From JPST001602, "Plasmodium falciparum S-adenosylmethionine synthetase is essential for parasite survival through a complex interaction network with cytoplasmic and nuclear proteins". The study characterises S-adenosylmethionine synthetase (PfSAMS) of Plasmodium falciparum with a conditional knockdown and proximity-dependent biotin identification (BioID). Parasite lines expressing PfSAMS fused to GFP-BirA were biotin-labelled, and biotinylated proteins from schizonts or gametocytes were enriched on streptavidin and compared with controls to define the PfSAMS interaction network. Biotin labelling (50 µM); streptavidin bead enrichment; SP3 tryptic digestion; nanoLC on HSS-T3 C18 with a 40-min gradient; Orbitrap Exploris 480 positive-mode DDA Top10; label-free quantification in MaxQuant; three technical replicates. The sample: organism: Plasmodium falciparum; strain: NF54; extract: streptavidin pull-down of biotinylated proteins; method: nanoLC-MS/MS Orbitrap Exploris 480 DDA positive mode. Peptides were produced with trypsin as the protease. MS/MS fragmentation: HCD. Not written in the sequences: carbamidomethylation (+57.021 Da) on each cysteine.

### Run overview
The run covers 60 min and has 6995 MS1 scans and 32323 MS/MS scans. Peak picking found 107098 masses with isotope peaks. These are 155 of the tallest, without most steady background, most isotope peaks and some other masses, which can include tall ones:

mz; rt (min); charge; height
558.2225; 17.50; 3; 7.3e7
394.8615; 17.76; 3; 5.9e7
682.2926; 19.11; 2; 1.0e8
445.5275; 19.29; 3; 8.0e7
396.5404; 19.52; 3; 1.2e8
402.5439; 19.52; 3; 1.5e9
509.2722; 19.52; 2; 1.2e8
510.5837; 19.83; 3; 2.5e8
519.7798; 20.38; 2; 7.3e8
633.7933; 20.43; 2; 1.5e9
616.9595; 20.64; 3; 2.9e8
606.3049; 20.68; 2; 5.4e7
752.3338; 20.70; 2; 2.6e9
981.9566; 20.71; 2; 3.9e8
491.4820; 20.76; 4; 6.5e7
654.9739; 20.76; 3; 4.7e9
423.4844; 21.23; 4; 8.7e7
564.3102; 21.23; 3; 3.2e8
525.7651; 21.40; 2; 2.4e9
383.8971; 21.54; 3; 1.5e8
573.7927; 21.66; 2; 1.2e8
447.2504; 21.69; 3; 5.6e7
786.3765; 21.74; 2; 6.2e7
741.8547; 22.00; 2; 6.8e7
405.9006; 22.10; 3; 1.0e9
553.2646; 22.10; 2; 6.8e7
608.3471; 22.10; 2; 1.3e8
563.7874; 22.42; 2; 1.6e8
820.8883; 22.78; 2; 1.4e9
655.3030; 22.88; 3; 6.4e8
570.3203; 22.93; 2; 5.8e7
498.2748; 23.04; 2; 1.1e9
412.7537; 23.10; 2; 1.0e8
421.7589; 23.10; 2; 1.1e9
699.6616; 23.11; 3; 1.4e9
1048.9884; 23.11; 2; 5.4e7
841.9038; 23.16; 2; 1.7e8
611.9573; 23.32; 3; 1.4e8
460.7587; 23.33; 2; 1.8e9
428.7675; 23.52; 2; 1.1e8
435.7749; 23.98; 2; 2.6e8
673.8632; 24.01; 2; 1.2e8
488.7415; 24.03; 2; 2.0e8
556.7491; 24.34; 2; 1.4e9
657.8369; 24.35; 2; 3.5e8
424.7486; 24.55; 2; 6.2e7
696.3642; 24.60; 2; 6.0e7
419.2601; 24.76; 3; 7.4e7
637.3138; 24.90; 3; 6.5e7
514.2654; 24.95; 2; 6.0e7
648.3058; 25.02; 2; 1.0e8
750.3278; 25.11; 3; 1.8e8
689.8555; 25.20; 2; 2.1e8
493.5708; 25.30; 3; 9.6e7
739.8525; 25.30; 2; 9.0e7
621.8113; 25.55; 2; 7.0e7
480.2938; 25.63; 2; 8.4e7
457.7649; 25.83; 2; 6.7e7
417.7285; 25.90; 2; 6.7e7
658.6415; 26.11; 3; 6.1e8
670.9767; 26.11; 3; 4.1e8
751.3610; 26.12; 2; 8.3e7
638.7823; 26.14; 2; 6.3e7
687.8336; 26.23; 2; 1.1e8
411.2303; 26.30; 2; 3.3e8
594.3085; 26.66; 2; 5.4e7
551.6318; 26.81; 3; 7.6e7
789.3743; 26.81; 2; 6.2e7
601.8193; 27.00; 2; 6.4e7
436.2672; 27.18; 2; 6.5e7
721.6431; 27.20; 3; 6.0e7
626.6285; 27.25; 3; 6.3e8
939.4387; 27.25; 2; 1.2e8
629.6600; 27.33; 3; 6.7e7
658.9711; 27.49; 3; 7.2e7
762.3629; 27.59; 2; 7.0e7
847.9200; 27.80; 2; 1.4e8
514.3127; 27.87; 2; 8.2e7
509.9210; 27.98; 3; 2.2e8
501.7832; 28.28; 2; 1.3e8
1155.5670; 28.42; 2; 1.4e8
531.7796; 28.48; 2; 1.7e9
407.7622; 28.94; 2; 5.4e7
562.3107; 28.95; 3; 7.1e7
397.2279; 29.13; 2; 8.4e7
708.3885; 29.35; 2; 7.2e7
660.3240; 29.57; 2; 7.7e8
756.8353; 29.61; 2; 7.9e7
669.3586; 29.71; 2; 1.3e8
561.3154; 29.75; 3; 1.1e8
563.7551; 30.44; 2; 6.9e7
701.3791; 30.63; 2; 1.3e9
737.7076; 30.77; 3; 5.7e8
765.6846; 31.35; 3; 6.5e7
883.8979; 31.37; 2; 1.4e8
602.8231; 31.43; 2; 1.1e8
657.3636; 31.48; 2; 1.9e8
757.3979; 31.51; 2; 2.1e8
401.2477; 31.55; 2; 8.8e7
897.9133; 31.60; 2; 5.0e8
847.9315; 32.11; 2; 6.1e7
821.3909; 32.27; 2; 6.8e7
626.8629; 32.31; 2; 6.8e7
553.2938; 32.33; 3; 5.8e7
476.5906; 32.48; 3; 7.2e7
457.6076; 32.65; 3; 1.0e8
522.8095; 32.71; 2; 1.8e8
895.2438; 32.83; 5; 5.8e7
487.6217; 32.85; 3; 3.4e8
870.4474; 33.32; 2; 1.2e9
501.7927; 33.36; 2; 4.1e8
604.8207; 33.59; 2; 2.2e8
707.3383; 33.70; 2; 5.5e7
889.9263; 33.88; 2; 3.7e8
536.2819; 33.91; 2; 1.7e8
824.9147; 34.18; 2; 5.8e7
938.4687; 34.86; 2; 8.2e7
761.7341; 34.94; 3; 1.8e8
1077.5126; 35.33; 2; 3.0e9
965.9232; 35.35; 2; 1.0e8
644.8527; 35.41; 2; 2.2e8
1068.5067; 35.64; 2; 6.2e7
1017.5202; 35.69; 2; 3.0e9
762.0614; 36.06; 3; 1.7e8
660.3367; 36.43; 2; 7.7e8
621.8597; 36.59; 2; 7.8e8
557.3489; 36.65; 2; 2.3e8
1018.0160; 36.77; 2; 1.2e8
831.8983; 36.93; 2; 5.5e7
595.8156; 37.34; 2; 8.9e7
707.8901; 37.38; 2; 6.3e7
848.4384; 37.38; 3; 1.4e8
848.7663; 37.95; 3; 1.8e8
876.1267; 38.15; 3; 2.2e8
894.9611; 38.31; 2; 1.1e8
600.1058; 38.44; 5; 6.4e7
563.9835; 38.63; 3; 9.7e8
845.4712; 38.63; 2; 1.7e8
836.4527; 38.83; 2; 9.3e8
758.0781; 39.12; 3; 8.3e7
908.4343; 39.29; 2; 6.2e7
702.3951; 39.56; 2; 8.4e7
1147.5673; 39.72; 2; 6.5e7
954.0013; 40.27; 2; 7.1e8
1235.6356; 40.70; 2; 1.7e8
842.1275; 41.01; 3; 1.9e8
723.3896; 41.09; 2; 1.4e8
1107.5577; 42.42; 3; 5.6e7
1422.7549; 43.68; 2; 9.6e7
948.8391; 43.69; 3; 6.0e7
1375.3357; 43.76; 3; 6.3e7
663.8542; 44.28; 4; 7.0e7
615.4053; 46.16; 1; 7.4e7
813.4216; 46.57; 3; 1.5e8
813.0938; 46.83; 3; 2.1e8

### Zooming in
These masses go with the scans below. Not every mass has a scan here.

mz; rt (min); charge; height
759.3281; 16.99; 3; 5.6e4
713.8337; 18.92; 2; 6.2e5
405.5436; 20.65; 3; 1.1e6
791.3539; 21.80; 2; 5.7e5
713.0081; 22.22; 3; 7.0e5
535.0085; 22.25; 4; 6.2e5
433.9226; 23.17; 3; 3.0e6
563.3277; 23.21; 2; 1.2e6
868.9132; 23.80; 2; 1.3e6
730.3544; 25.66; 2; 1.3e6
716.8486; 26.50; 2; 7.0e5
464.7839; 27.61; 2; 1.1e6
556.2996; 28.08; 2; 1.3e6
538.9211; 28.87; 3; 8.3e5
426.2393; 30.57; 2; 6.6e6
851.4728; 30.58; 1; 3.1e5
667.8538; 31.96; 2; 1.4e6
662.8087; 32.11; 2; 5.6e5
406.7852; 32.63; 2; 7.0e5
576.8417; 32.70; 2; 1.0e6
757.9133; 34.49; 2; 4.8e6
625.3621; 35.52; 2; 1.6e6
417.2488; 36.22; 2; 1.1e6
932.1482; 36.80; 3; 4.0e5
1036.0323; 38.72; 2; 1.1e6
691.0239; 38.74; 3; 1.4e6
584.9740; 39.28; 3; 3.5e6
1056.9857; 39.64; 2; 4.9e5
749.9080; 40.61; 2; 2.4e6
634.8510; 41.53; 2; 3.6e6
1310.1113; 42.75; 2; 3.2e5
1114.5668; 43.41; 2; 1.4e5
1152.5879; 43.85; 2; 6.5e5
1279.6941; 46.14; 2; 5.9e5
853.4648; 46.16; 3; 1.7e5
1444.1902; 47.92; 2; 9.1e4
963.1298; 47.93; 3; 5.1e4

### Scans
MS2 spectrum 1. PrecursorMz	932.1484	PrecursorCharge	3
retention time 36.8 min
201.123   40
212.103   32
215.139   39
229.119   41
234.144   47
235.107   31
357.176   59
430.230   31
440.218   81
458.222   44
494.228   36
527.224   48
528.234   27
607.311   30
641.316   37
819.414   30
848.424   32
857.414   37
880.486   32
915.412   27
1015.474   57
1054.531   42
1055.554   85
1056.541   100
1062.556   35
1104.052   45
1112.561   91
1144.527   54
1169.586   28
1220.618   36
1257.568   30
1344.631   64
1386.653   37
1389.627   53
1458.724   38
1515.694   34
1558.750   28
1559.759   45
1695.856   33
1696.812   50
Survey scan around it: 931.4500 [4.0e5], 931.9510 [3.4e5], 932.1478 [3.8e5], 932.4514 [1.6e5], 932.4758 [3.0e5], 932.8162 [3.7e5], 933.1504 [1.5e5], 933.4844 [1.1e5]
Ions assigned: y(2) (234.144); y(4) (494.228); y(5) (607.311); y(7) (857.414); y(9) (1015.474); y(10) (1144.527); y(12) (1344.631); y(14) (1558.750); y(15) (1695.856); y(15)²⁺ (848.424); y(20)²⁺ (1112.561); b(2) (229.119); b(3) (357.176); b(4) (458.222); y(20)-NH3²⁺ (1104.052); b(4)-H2O (440.218); a(2) (201.123); a(4) (430.230); internal TI (215.139); y(14) M+1 (1559.759)
Top hit: LDQTITSIQVHTLSIEGTSYLMESK (confidence 99%)

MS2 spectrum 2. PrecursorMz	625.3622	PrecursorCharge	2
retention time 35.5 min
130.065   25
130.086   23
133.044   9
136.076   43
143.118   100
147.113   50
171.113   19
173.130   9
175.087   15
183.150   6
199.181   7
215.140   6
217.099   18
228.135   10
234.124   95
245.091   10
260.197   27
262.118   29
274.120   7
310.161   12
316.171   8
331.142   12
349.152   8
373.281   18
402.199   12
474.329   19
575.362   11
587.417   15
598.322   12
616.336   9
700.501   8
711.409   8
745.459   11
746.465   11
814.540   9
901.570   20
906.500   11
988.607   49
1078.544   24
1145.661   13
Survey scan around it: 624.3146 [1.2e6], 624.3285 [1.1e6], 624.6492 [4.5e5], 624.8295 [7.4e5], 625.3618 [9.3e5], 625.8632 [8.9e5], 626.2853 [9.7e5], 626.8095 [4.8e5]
Ions assigned: y(1) (147.113); y(2) (260.197); y(3) (373.281); y(4) (474.329); y(5) (587.417); y(6) (700.501); y(7) (814.540); y(8) (901.570); y(9) (988.607); b(2) (262.118); b(3) (349.152); y(1)-NH3 (130.086); b(2)-NH3 (245.091); b(3)-H2O (331.142); a(2) (234.124); internal IT (215.140); internal NI (228.135); internal SSNI (402.199)
Top hit: NFSSNIITIIK (confidence 99%)

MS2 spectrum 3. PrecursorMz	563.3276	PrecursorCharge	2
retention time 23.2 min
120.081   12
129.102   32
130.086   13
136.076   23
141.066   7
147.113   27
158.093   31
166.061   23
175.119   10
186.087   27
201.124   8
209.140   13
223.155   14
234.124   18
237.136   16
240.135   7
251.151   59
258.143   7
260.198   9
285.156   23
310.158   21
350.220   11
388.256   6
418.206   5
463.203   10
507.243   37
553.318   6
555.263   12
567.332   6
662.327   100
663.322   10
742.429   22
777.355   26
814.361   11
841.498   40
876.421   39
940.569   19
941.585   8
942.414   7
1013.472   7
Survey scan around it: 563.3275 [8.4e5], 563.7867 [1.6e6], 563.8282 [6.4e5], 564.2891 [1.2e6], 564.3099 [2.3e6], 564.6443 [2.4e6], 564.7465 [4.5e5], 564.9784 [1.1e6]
Ions assigned: y(1) (147.113); y(3) (388.256); y(4) (742.429); y(5) (841.498); y(6) (940.569); b(2) (186.087); b(3) (285.156); y(1)-H2O (129.102); y(1)-NH3 (130.086); y(2)-NH3 (258.143); a(2) (158.093); internal VVK[Biotin] (553.318); internal VK[Biotin]I (567.332)
Top hit: NAVVK[Biotin]IQK (confidence 90%)

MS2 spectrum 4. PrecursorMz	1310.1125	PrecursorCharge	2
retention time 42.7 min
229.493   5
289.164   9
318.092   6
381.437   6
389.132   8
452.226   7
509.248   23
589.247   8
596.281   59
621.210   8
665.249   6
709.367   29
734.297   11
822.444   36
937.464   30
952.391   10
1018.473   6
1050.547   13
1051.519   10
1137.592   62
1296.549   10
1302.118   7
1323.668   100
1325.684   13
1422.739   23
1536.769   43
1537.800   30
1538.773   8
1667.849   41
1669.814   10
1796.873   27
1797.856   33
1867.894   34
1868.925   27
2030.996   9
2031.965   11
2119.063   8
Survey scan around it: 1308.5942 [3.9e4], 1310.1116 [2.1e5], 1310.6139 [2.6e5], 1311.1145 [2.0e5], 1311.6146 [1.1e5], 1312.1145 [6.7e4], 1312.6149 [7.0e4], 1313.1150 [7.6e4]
Ions assigned: y(2) (289.164); y(3) (452.226); y(4) (509.248); y(5) (596.281); y(6) (709.367); y(7) (822.444); y(8) (937.464); y(9) (1050.547); y(10) (1137.592); y(11) (1323.668); y(12) (1422.739); y(13) (1536.769); y(14) (1667.849); y(15) (1796.873); y(16) (1867.894); y(17) (2030.996); b(6) (589.247); b(9) (952.391); b(12) (1296.549); b(7)-H2O (734.297); internal SDD (318.092); internal ASDD (389.132)
Top hit: LASDDSYAEMNVWSLDIISGYNR (confidence 99%)

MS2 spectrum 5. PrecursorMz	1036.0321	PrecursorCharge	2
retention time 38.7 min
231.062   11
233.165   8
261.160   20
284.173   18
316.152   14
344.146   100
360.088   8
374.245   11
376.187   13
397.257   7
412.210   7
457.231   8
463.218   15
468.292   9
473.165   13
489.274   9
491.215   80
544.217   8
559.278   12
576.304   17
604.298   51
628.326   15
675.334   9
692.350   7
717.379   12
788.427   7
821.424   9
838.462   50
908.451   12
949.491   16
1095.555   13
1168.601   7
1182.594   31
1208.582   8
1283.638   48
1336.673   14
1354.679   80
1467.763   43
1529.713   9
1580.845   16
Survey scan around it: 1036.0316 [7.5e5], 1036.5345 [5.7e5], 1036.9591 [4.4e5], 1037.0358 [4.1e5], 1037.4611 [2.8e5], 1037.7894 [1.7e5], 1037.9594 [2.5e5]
Ions assigned: y(2) (284.173); y(3) (397.257); y(4) (468.292); y(5) (628.326); y(7) (838.462); y(9) (1095.555); y(10) (1182.594); y(11) (1283.638); y(12) (1354.679); y(13) (1467.763); y(14) (1580.845); b(2) (231.062); b(3) (344.146); b(4) (491.215); b(5) (604.298); b(6) (717.379); b(7) (788.427); y(7)-NH3 (821.424); y(8)-NH3 (949.491); y(12)-H2O (1336.673); a(3) (316.152); a(4) (463.218); a(5) (576.304); internal LF-CO (233.165); internal LF (261.160); internal LFL (374.245); internal DLF (376.187); internal DLFL (489.274); internal PLCALH (692.350)
Top hit: DDLFLIATSEQPLCALHK (confidence 99%)

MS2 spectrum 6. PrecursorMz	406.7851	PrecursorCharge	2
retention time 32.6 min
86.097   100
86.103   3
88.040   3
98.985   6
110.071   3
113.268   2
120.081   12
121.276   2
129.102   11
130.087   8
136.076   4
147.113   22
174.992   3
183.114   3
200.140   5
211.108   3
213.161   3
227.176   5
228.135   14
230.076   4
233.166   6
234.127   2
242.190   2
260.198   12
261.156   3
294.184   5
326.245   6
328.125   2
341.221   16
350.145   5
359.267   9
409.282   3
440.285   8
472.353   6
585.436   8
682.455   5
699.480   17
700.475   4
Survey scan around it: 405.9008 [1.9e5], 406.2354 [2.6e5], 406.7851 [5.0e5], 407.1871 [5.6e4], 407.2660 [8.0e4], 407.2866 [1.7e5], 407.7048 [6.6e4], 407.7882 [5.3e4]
Ions assigned: y(1) (147.113); y(2) (260.198); y(3) (359.267); y(4) (472.353); y(5) (585.436); y(6) (699.480); b(2) (228.135); b(3) (341.221); y(1)-H2O (129.102); y(1)-NH3 (130.087); y(2)-H2O (242.190); y(6)-NH3 (682.455); b(2)-NH3 (211.108); a(2) (200.140); internal IV (213.161); internal LI (227.176); internal LIV (326.245); imm L/I (86.097)
Top hit: INLIVIK (confidence 90%); LNIIVIK (confidence 5%)

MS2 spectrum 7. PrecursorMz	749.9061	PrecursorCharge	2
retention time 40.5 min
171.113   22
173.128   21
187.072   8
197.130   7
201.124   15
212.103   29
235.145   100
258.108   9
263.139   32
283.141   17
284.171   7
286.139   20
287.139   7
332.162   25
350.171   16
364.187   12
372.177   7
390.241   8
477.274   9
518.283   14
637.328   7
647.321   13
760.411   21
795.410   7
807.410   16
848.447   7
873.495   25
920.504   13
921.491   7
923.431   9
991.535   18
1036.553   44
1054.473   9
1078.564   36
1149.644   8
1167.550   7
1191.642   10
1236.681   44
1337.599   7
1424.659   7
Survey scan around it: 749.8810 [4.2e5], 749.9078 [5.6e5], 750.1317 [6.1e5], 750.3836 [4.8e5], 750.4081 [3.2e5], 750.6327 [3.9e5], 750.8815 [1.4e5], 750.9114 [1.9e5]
Ions assigned: y(4) (518.283); y(5) (647.321); y(6) (760.411); y(7) (873.495); y(8) (1036.553); y(9) (1149.644); y(10) (1236.681); b(2) (263.139); b(3) (350.171); b(3)-H2O (332.162); a(2) (235.145); internal SI-CO (173.128); internal SI (201.124); internal SIY (364.187); internal LEE (372.177); internal IYL (390.241); internal SIYL (477.274)
Top hit: YVSIYLLEELEK (confidence 99%)
Probable co-eluting peptide: VADALTNAVAHVDDMPNALSALSDLHAHK, charge 4, m/z 749.88; its peaks: b(2) (171.113); y(2) (284.171); b(3) (286.139); y(7) (807.410); y(9) (991.535); y(10) (1078.564)

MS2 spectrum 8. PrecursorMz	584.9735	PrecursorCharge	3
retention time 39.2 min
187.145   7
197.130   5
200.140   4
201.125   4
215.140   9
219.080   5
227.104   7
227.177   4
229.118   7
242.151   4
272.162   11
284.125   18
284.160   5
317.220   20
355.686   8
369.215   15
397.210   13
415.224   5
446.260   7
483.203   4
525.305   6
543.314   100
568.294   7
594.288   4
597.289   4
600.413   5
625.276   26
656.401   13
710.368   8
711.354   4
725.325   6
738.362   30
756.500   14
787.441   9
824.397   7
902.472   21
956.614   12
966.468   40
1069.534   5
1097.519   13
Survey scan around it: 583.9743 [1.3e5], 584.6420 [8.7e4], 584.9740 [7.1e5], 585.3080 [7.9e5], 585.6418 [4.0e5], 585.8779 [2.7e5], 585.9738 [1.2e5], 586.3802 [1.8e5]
Ions assigned: y(3) (317.220); y(4) (446.260); y(5) (543.314); y(5)²⁺ (272.162); y(6) (656.401); y(7) (787.441); y(8) (902.472); b(3) (242.151); b(6) (625.276); b(7) (738.362); b(9) (966.468); b(10) (1097.519); y(5)-H2O (525.305); a(7) (710.368); internal DI-CO (201.125); internal PE (227.104); internal II (227.177); internal DI (229.118); internal PEG (284.125); internal IPEG (397.210); internal VMHD (483.203)
Top hit: AAVMHDIIDMIPEGLK (confidence 99%)

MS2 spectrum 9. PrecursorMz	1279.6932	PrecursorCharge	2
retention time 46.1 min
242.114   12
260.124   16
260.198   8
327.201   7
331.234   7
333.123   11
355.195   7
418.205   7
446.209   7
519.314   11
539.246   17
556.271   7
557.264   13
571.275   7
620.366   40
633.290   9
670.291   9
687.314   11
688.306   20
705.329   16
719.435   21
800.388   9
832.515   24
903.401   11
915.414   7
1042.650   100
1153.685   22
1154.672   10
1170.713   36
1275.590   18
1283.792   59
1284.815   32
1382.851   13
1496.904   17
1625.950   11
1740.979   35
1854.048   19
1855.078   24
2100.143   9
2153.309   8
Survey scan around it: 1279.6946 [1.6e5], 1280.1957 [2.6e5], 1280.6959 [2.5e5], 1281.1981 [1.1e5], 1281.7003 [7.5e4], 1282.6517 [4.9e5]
Ions assigned: y(2) (260.198); y(3) (331.234); y(5) (519.314); y(6) (620.366); y(7) (719.435); y(8) (832.515); y(10) (1042.650); y(11) (1170.713); y(12) (1283.792); y(13) (1382.851); y(14) (1496.904); y(15) (1625.950); y(16) (1740.979); y(17) (1854.048); b(3) (260.124); b(7) (705.329); b(12) (1275.590); y(11)-NH3 (1153.685); b(3)-H2O (242.114); b(4)-H2O (355.195); b(6)-H2O (556.271); b(6)-NH3 (557.264); b(7)-H2O (687.314); b(7)-NH3 (688.306); b(8)-H2O (800.388); b(9)-H2O (915.414); internal NVI (327.201); internal SNM (333.123); internal ISNM (446.209)
Top hit: TGTISNMIDENVIQPLLVTSTAIK (confidence 99%)

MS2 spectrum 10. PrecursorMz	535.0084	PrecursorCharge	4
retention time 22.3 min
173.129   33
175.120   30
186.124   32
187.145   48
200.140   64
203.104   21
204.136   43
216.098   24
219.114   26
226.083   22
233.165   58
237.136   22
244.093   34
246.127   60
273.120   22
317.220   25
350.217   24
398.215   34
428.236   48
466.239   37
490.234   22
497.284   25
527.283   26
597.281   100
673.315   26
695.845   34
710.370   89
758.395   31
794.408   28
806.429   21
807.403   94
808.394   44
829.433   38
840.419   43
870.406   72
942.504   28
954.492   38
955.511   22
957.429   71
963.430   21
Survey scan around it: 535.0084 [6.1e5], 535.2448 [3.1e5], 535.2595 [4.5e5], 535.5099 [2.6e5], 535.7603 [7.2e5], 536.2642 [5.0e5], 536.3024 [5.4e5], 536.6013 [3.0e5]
Ions assigned: y(3) (398.215); y(4) (497.284); y(6) (758.395); y(7) (829.433); b(15)²⁺ (870.406); y(9)-NH3²⁺ (527.283); b(4)-NH3²⁺ (226.083)
Top hit: NSEHVQENEQLANFVHNK (confidence 90%)

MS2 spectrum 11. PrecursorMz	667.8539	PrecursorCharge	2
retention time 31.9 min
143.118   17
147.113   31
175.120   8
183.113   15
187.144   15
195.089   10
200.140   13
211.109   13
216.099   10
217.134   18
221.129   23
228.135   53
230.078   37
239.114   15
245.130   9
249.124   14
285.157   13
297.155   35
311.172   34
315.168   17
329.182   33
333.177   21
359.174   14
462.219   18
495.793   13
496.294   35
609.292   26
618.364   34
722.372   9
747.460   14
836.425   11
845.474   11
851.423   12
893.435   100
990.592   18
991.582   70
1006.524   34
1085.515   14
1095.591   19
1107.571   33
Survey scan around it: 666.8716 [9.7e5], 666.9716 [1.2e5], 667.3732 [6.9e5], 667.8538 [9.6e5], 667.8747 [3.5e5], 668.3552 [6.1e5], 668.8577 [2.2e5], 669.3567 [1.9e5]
Ions assigned: y(1) (147.113); y(3) (333.177); y(4) (462.219); y(5) (609.292); y(6) (722.372); y(8) (893.435); y(9) (1006.524); y(10) (1107.571); b(2) (228.135); b(3) (329.182); y(3)-H2O (315.168); b(2)-NH3 (211.109); b(3)-H2O (311.172); a(2) (200.140); internal NT (216.099); internal IGN (285.157)
Top hit: LNTIGNLFEGEK (confidence 99%)

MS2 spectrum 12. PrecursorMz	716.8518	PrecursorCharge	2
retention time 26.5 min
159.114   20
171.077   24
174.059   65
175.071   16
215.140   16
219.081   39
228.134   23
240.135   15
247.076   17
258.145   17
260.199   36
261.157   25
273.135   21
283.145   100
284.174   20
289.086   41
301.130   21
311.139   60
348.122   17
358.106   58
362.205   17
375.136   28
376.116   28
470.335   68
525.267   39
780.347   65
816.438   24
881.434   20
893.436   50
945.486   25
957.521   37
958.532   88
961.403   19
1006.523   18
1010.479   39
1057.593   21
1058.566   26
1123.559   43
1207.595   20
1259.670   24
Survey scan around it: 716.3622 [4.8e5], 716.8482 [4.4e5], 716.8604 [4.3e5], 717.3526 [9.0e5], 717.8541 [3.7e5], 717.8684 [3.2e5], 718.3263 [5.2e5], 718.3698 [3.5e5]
Ions assigned: y(2) (284.174); y(7) (816.438); y(8) (945.486); y(9) (1058.566); b(2) (247.076); b(3) (375.136); b(3)-NH3 (358.106); a(2) (219.081)
Top hit: DMQLESGFQIHK (confidence 90%)

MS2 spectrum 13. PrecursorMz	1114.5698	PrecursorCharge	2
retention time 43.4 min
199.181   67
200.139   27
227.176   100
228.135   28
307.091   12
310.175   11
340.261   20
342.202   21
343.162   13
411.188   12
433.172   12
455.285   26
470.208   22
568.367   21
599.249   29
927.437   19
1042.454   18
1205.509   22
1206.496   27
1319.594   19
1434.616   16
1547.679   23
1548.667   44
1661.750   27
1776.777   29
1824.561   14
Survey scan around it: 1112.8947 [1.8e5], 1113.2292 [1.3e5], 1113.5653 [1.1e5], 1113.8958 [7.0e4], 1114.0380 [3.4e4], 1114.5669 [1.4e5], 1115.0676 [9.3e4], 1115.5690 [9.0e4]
Ions assigned: y(2) (310.175); y(3) (470.208); y(4) (599.249); y(7) (927.437); y(8) (1042.454); y(9) (1205.509); y(12) (1547.679); b(2) (227.176); b(3) (340.261); b(5) (568.367); a(2) (199.181); internal IN-CO (200.139); internal IN (228.135); internal ILD (342.202); internal DIN (343.162); internal LILD (455.285)
Top hit: ILILDINDIYDNTIECYK (confidence 99%)

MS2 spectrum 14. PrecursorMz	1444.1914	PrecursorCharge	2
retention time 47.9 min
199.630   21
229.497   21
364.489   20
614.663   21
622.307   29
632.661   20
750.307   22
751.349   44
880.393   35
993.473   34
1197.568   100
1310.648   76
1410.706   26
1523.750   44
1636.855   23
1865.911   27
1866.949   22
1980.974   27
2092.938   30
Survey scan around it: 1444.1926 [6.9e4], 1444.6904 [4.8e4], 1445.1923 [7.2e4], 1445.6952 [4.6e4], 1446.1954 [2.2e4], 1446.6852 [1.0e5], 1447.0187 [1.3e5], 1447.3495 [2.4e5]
Ions assigned: y(6) (622.307); y(7) (751.349); y(8) (880.393); y(9) (993.473); y(11) (1197.568); y(12) (1310.648); y(14) (1523.750); y(15) (1636.855); y(17) (1865.911)
Top hit: FNEEQFLNDNLNVLGFLEETTSGEK (confidence 90%)

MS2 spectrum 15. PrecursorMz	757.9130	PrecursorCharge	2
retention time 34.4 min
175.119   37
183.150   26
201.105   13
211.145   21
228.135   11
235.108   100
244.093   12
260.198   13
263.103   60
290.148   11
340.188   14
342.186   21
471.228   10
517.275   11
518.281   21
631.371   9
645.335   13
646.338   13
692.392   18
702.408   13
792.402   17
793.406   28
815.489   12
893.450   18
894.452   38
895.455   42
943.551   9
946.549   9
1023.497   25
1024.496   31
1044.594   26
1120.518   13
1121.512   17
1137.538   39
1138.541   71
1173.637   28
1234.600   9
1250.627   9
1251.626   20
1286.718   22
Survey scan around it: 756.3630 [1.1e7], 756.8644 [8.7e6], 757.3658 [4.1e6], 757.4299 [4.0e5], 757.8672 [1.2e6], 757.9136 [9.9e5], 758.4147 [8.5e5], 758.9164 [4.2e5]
Ions assigned: y(2) (260.198); y(4) (518.281); y(5) (631.371); y(6) (702.408); y(7) (815.489); y(8) (943.551); y(9) (1044.594); y(10) (1173.637); y(11) (1286.718); y(12)²⁺ (692.392); b(3) (342.186); b(4) (471.228); a(2) (201.105); internal PLE (340.188)
Top hit: MPLETQLAIEEIK (confidence 90%); MPLETQLALEEIK (confidence 5%)
Probable co-eluting peptide: DFLNETFQNIDR, charge 2, m/z 756.36; its peaks: y(1) (175.119); b(2) (263.103); y(2) (290.148); y(4) (517.275); y(5) (645.335); y(6) (792.402); y(7) (893.450)

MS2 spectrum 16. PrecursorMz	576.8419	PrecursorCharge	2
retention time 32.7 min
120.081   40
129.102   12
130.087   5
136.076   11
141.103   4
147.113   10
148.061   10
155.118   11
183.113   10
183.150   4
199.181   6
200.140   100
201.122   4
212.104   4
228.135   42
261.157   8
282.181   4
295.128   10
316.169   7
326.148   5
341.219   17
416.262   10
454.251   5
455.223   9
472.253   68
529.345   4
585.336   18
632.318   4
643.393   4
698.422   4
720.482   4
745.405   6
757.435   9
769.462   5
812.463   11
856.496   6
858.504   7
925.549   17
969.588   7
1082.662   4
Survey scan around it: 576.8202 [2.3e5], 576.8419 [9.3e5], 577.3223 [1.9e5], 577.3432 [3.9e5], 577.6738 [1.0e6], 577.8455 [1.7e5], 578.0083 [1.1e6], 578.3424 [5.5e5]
Ions assigned: y(1) (147.113); y(2) (261.157); y(4) (472.253); y(5) (585.336); y(6) (698.422); y(7) (812.463); y(8) (925.549); b(2) (228.135); b(3) (341.219); y(1)-H2O (129.102); y(1)-NH3 (130.087); y(4)-NH3 (455.223); a(2) (200.140); internal PN (212.104); internal PNN (326.148)
Top hit: NILNILPNNK (confidence 99%)
Probable co-eluting peptide: QGVVQHLLVNNLAIGR, charge 3, m/z 577.67; its peaks: y(4) (416.262); y(5) (529.345); y(6) (643.393); y(7) (757.435); y(8) (856.496); y(9) (969.588)

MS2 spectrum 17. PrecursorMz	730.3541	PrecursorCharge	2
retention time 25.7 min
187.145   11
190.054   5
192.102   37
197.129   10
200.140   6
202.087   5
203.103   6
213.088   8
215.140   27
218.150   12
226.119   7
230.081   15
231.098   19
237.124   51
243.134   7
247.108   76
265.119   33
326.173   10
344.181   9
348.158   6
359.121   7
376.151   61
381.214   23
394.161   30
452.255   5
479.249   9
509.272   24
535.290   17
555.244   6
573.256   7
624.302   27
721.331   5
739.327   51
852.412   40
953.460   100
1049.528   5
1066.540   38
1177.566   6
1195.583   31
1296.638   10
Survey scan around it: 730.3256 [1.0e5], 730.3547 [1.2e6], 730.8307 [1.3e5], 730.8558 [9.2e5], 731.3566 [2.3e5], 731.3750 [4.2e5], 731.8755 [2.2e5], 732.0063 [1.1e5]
Ions assigned: y(2) (218.150); y(3) (381.214); y(4) (452.255); y(5) (509.272); y(6) (624.302); y(7) (739.327); y(8) (852.412); y(9) (953.460); y(10) (1066.540); y(11) (1195.583); y(12) (1296.638); b(2) (265.119); b(3) (394.161); y(2)-H2O (200.140); y(10)-NH3 (1049.528); y(11)-H2O (1177.566); b(2)-H2O (247.108); b(3)-H2O (376.151); a(2) (237.124); internal IT-CO (187.145); internal IT-H2O (197.129); internal TE-CO (203.103); internal TE-H2O (213.088); internal IT (215.140); internal TE (231.098); internal EI (243.134); internal TEI-H2O (326.173); internal TEI (344.181); internal DDGA (359.121)
Top hit: YTEITIDDGAYAK (confidence 99%)

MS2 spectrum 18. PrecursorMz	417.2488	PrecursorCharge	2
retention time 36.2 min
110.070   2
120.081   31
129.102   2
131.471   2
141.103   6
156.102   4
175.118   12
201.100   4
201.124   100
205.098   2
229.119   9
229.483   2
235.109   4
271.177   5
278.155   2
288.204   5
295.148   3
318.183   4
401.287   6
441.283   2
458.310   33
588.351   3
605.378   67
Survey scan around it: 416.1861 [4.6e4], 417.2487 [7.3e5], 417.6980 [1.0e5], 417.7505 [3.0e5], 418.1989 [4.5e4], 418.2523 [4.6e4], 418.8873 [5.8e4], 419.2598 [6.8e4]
Ions assigned: y(1) (175.118); y(2) (288.204); y(3) (401.287); y(4) (458.310); y(5) (605.378); b(2) (229.119); y(2)-NH3 (271.177); y(4)-NH3 (441.283); y(5)-NH3 (588.351); a(2) (201.124); internal FG (205.098); internal IFG (318.183); imm F (120.081)
Top hit: DIFGIIR (confidence 99%)

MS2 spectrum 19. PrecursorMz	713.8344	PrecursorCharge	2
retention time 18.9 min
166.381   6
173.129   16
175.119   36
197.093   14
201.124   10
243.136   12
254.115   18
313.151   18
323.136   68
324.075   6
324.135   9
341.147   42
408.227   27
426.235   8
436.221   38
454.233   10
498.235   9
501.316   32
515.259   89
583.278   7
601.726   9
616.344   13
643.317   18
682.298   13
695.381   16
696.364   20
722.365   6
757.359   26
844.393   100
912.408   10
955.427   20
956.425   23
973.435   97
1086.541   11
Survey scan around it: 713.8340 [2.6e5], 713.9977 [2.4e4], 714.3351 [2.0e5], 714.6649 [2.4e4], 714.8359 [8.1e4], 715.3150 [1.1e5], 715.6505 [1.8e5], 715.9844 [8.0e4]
Ions assigned: y(1) (175.119); y(4) (515.259); y(5) (643.317); y(6) (757.359); y(7) (844.393); y(8) (973.435); b(2) (197.093); b(3) (254.115); b(4) (341.147); b(5) (454.233); b(6) (583.278); b(9) (912.408); y(4)-NH3 (498.235); y(8)-H2O (955.427); b(4)-H2O (323.136); b(5)-H2O (436.221); a(4) (313.151); a(5) (426.235); internal SI-CO (173.129); internal SI (201.124); internal IE (243.136); y(8)-H2O M+1 (956.425)
Top hit: VN[Ammonia-loss]GSIESNQPNER (confidence 75%); anything else (confidence 25%)

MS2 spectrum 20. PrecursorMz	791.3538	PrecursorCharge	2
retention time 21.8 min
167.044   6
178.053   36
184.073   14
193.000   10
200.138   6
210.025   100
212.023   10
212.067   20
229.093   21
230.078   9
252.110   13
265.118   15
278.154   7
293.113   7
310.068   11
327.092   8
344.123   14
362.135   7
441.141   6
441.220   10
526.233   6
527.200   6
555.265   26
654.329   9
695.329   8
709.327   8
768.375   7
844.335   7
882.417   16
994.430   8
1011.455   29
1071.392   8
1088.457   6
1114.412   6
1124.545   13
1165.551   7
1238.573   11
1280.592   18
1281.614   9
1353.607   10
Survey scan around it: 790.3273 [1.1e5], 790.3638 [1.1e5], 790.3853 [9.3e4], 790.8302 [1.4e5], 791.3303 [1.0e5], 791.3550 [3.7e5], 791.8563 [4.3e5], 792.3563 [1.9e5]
Ions assigned: y(2) (278.154); y(3) (441.220); y(4) (555.265); y(5) (654.329); y(6) (768.375); y(7) (882.417); y(8) (1011.455); y(9) (1124.545); y(10) (1238.573); y(11) (1353.607); b(2) (229.093); b(3) (344.123); y(8)-NH3 (994.430); b(2)-NH3 (212.067); b(3)-NH3 (327.092); b(4)-NH3 (441.141)
Top hit: NNDNLENNVNYMK (confidence 99%)

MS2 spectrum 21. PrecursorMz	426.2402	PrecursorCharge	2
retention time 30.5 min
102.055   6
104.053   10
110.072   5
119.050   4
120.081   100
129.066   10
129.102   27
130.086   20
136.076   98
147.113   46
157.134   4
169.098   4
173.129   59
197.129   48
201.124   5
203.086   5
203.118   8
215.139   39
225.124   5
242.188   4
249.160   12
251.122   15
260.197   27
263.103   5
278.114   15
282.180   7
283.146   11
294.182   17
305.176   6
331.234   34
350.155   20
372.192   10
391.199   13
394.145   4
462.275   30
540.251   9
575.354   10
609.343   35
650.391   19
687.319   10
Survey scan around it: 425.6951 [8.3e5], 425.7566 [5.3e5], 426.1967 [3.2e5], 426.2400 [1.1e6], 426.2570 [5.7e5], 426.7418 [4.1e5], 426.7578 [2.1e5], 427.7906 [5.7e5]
Ions assigned: y(1) (147.113); y(2) (260.197); y(3) (331.234); y(4) (462.275); y(5) (609.343); y(5)²⁺ (305.176); y(1)-H2O (129.102); y(1)-NH3 (130.086); y(2)-H2O (242.188); b(2)-H2O (225.124); b(3)-H2O (372.192); a(1) (102.055); a(2) (215.139); internal MA (203.086); internal FMA (350.155); imm M (104.053); imm F (120.081)
Top hit: EIFMALK (confidence 99%)

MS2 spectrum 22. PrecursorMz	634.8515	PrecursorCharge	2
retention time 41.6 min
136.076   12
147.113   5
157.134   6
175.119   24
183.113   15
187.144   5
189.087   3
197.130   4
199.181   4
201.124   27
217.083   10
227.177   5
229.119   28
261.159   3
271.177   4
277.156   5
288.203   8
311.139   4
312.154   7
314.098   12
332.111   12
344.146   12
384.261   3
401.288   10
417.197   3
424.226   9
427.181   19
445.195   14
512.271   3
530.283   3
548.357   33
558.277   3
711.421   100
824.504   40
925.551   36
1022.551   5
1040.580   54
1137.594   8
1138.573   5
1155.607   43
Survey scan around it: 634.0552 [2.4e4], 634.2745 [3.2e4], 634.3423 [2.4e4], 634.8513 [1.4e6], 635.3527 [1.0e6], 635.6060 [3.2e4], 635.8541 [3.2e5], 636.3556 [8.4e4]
Ions assigned: y(1) (175.119); y(2) (288.203); y(3) (401.288); y(4) (548.357); y(5) (711.421); y(6) (824.504); y(7) (925.551); y(8) (1040.580); y(9) (1155.607); b(2) (229.119); b(3) (344.146); b(4) (445.195); b(5) (558.277); y(2)-NH3 (271.177); y(3)-NH3 (384.261); y(9)-H2O (1137.594); y(9)-NH3 (1138.573); b(4)-H2O (427.181); a(2) (201.124); a(4) (417.197); a(5) (530.283); internal DT-CO (189.087); internal LL-CO (199.181); internal DT (217.083); internal LL (227.177); internal FL (261.159); internal LY (277.156); internal YF (311.139); internal DDT-H2O (314.098); internal DDT (332.111); internal LYF (424.226); imm Y (136.076)
Top hit: LDDTLYFLLR (confidence 99%)

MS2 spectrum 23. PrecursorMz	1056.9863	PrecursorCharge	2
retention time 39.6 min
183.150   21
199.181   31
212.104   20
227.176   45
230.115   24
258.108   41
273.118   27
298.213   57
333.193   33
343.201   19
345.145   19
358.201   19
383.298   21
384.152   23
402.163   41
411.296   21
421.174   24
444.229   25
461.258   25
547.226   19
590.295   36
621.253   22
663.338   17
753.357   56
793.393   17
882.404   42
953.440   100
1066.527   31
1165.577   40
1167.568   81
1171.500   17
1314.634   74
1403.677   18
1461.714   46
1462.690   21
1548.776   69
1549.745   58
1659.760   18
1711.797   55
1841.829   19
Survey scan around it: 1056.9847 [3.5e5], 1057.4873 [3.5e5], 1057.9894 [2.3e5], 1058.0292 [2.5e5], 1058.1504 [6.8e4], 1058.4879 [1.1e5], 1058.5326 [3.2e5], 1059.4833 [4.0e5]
Ions assigned: y(2) (333.193); y(3) (461.258); y(4) (590.295); y(5) (753.357); y(6) (882.404); y(7) (953.440); y(8) (1066.527); y(9) (1167.568); y(10) (1314.634); y(11) (1461.714); y(13) (1711.797); b(3) (273.118); b(4) (402.163); y(3)-NH3 (444.229); b(4)-H2O (384.152); internal QE-CO (230.115); internal QE (258.108); internal QEY (421.174)
Top hit: GSQEYSFFTIAEYEQWK (confidence 99%)

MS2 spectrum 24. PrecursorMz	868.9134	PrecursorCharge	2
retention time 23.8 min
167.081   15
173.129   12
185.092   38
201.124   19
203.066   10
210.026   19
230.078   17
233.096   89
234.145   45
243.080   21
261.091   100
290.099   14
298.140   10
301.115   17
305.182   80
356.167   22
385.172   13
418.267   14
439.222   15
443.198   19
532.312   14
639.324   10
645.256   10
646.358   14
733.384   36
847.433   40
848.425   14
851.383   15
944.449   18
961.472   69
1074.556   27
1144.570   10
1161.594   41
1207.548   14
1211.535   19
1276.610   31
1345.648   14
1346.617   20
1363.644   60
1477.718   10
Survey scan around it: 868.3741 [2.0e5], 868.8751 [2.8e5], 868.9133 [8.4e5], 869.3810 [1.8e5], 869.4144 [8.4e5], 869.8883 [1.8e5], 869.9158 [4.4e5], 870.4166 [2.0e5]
Ions assigned: y(2) (234.145); y(3) (305.182); y(4) (418.267); y(5) (532.312); y(6) (646.358); y(7) (733.384); y(8) (847.433); y(9) (961.472); y(10) (1074.556); y(11) (1161.594); y(12) (1276.610); y(13) (1363.644); b(2) (261.091); y(9)-NH3 (944.449); y(11)-NH3 (1144.570); y(13)-H2O (1345.648); y(13)-NH3 (1346.617); b(2)-H2O (243.080); b(3)-H2O (356.167); b(4)-H2O (443.198); b(6)-H2O (645.256); a(2) (233.096); internal LS-CO (173.129); internal LS (201.124); internal SD (203.066); internal SDS (290.099)
Top hit: EMLSDSLNNSNNIASK (confidence 99%)

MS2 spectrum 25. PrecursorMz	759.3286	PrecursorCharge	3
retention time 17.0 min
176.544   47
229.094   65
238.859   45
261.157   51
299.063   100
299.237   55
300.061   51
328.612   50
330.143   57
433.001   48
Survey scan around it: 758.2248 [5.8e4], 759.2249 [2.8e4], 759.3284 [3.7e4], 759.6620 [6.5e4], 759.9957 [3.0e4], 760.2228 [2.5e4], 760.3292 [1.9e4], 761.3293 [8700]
Ions assigned: y(2) (261.157); b(2) (229.094); b(3) (330.143)
Top hit: NNTYEYKDDKDYTSYDNK (confidence 60%); anything else (confidence 40%)

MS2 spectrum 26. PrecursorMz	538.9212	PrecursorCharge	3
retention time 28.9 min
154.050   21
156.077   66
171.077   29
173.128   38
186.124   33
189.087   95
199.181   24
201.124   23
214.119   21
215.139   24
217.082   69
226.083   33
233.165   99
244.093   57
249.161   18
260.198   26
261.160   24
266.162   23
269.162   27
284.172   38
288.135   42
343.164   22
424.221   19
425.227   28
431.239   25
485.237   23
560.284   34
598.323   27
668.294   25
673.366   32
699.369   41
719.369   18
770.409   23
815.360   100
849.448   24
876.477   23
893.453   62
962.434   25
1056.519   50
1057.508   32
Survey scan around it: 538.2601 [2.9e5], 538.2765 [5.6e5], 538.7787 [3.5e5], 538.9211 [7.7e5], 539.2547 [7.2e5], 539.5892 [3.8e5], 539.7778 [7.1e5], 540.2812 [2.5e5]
Ions assigned: y(2) (284.172); y(3) (431.239); y(4) (560.284); y(5) (673.366); y(7) (893.453); y(8) (1056.519); b(2) (217.082); y(2)-H2O (266.162); a(2) (189.087); internal ENV (343.164)
Top hit: SEENVYGYLEFHK (confidence 99%)

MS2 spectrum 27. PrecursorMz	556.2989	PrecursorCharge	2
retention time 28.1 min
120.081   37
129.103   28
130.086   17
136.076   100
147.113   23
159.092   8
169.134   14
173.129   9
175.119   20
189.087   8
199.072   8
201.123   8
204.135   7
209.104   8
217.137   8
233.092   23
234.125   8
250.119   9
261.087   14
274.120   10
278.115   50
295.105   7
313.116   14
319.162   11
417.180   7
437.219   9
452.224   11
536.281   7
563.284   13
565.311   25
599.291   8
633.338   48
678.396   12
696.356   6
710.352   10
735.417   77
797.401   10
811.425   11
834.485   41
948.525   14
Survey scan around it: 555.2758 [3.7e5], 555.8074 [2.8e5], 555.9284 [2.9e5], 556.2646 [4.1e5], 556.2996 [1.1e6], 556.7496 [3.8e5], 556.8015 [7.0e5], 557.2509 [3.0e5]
Ions assigned: y(1) (175.119); y(3) (452.224); y(4) (565.311); y(5) (678.396); y(6) (735.417); y(7) (834.485); y(8) (948.525); b(2) (278.115); b(2)-NH3 (261.087); b(4)-NH3 (417.180); a(2) (250.119); imm Y (136.076)
Top hit: YNVGLINYR (confidence 99%)

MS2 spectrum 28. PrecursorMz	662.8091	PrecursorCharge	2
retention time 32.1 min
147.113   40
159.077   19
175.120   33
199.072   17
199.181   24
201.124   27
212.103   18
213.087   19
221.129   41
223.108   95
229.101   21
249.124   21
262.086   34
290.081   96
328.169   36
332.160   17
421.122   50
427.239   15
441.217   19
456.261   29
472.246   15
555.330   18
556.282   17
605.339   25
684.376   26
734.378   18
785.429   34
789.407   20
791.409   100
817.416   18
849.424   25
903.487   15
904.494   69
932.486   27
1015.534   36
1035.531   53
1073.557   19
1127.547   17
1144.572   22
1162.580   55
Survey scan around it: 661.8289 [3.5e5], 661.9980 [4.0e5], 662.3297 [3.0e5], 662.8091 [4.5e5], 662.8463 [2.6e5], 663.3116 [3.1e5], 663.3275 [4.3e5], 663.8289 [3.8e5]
Ions assigned: y(1) (175.120); y(5) (605.339); y(7) (791.409); y(8) (904.494); y(9) (1035.531); b(2) (290.081); b(3) (421.122); a(2) (262.086)
Top hit: CEMLGEMISVR (confidence 99%)

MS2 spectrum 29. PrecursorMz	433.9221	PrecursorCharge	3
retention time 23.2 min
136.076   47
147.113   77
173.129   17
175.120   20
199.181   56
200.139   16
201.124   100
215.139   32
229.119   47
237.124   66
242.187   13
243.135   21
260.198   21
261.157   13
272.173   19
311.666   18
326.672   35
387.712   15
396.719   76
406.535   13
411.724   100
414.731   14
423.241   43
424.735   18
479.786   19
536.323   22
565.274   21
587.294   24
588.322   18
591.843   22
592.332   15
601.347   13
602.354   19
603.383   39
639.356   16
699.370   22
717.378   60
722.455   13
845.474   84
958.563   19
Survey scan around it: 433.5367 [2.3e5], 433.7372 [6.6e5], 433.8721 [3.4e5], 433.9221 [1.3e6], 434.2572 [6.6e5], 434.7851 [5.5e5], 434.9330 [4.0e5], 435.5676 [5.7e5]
Ions assigned: y(1) (147.113); y(2) (260.198); y(6) (717.378); y(7) (845.474); y(7)²⁺ (423.241); y(8) (958.563); y(8)²⁺ (479.786); y(9)²⁺ (536.323); b(2) (229.119); y(2)-H2O (242.187); y(6)-H2O (699.370); y(7)-NH3²⁺ (414.731); y(10)-H2O²⁺ (591.843); y(10)-NH3²⁺ (592.332); a(2) (201.124); internal EL-CO (215.139); internal EL (243.135)
Top hit: VELIKEEQALK (confidence 99%)

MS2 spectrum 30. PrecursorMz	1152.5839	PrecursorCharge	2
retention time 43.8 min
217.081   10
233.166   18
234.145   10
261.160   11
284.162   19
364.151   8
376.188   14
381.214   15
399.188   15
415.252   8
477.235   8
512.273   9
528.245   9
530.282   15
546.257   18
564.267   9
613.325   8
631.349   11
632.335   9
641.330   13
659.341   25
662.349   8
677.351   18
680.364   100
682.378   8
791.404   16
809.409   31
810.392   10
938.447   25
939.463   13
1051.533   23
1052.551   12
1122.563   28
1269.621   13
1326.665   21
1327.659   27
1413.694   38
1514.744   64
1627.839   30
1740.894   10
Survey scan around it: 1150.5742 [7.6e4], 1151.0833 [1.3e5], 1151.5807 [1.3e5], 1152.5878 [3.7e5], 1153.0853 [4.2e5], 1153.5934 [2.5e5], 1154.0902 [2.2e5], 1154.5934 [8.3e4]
Ions assigned: y(2) (234.145); y(3) (381.214); y(6) (680.364); y(7) (809.409); y(8) (938.447); y(9) (1051.533); y(10) (1122.563); y(12) (1326.665); y(13) (1413.694); y(14) (1514.744); y(15) (1627.839); y(16) (1740.894); b(2) (261.160); b(3) (376.188); b(4) (477.235); b(5) (564.267); b(6) (677.351); y(6)-H2O (662.349); b(5)-H2O (546.257); b(6)-H2O (659.341); a(2) (233.166); internal DT (217.081); internal FDT (364.151); y(12) M+1 (1327.659)
Top hit: LFDTSLLTSGFALEEPTTFSK (confidence 99%)

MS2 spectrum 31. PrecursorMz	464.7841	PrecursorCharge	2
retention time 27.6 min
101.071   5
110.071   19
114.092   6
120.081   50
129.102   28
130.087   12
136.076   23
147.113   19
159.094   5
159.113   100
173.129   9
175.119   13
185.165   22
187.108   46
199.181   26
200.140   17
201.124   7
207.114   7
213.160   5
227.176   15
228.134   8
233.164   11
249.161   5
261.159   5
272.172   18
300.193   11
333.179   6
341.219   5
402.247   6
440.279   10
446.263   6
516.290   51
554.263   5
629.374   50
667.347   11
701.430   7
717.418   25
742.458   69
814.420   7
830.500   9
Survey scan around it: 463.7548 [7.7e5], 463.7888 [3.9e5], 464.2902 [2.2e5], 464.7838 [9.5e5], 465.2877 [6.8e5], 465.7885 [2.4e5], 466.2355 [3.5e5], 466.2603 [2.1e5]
Ions assigned: y(1) (175.119); y(3) (402.247); y(4) (516.290); y(5) (629.374); y(6) (742.458); b(2) (187.108); b(3) (300.193); a(2) (159.113); internal LL-CO (199.181); internal LN-CO (200.140); internal LL (227.176); internal LN (228.134); internal LLN (341.219)
Top hit: SVLLNLNR (confidence 99%)
Probable co-eluting peptide: VLGTILGEK, charge 2, m/z 465.29; its peaks: y(1) (147.113); b(2) (213.160); y(3) (333.179); y(4) (446.263); y(7) (717.418); y(8) (830.500)

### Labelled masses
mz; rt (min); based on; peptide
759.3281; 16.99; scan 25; NNTYEYKDDKDYTSYDNK (uncertain)
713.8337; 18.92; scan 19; VN[Ammonia-loss]GSIESNQPNER (uncertain)
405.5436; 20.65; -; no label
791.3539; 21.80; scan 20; NNDNLENNVNYMK
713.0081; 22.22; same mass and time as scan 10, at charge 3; NSEHVQENEQLANFVHNK
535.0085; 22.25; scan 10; NSEHVQENEQLANFVHNK
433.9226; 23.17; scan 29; VELIKEEQALK
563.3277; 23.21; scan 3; NAVVK[Biotin]IQK
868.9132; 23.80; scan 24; EMLSDSLNNSNNIASK
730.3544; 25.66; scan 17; YTEITIDDGAYAK
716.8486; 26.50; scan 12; DMQLESGFQIHK
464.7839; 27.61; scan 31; SVLLNLNR
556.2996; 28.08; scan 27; YNVGLINYR
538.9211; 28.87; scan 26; SEENVYGYLEFHK
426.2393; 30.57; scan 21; EIFMALK
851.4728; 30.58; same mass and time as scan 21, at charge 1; EIFMALK
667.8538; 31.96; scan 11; LNTIGNLFEGEK
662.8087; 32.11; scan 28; CEMLGEMISVR
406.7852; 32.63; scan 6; INLIVIK
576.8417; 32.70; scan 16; NILNILPNNK
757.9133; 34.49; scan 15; MPLETQLAIEEIK
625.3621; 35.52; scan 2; NFSSNIITIIK
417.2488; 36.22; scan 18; DIFGIIR
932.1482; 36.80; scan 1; LDQTITSIQVHTLSIEGTSYLMESK
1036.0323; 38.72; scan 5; DDLFLIATSEQPLCALHK
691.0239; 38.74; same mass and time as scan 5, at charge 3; DDLFLIATSEQPLCALHK
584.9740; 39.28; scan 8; AAVMHDIIDMIPEGLK
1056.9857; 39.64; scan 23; GSQEYSFFTIAEYEQWK
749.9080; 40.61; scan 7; YVSIYLLEELEK
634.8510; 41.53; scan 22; LDDTLYFLLR
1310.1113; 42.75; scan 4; LASDDSYAEMNVWSLDIISGYNR
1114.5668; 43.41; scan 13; ILILDINDIYDNTIECYK
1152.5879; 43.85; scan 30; LFDTSLLTSGFALEEPTTFSK
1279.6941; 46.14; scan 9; TGTISNMIDENVIQPLLVTSTAIK
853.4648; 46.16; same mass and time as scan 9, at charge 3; TGTISNMIDENVIQPLLVTSTAIK
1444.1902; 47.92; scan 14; FNEEQFLNDNLNVLGFLEETTSGEK
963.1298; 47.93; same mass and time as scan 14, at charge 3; FNEEQFLNDNLNVLGFLEETTSGEK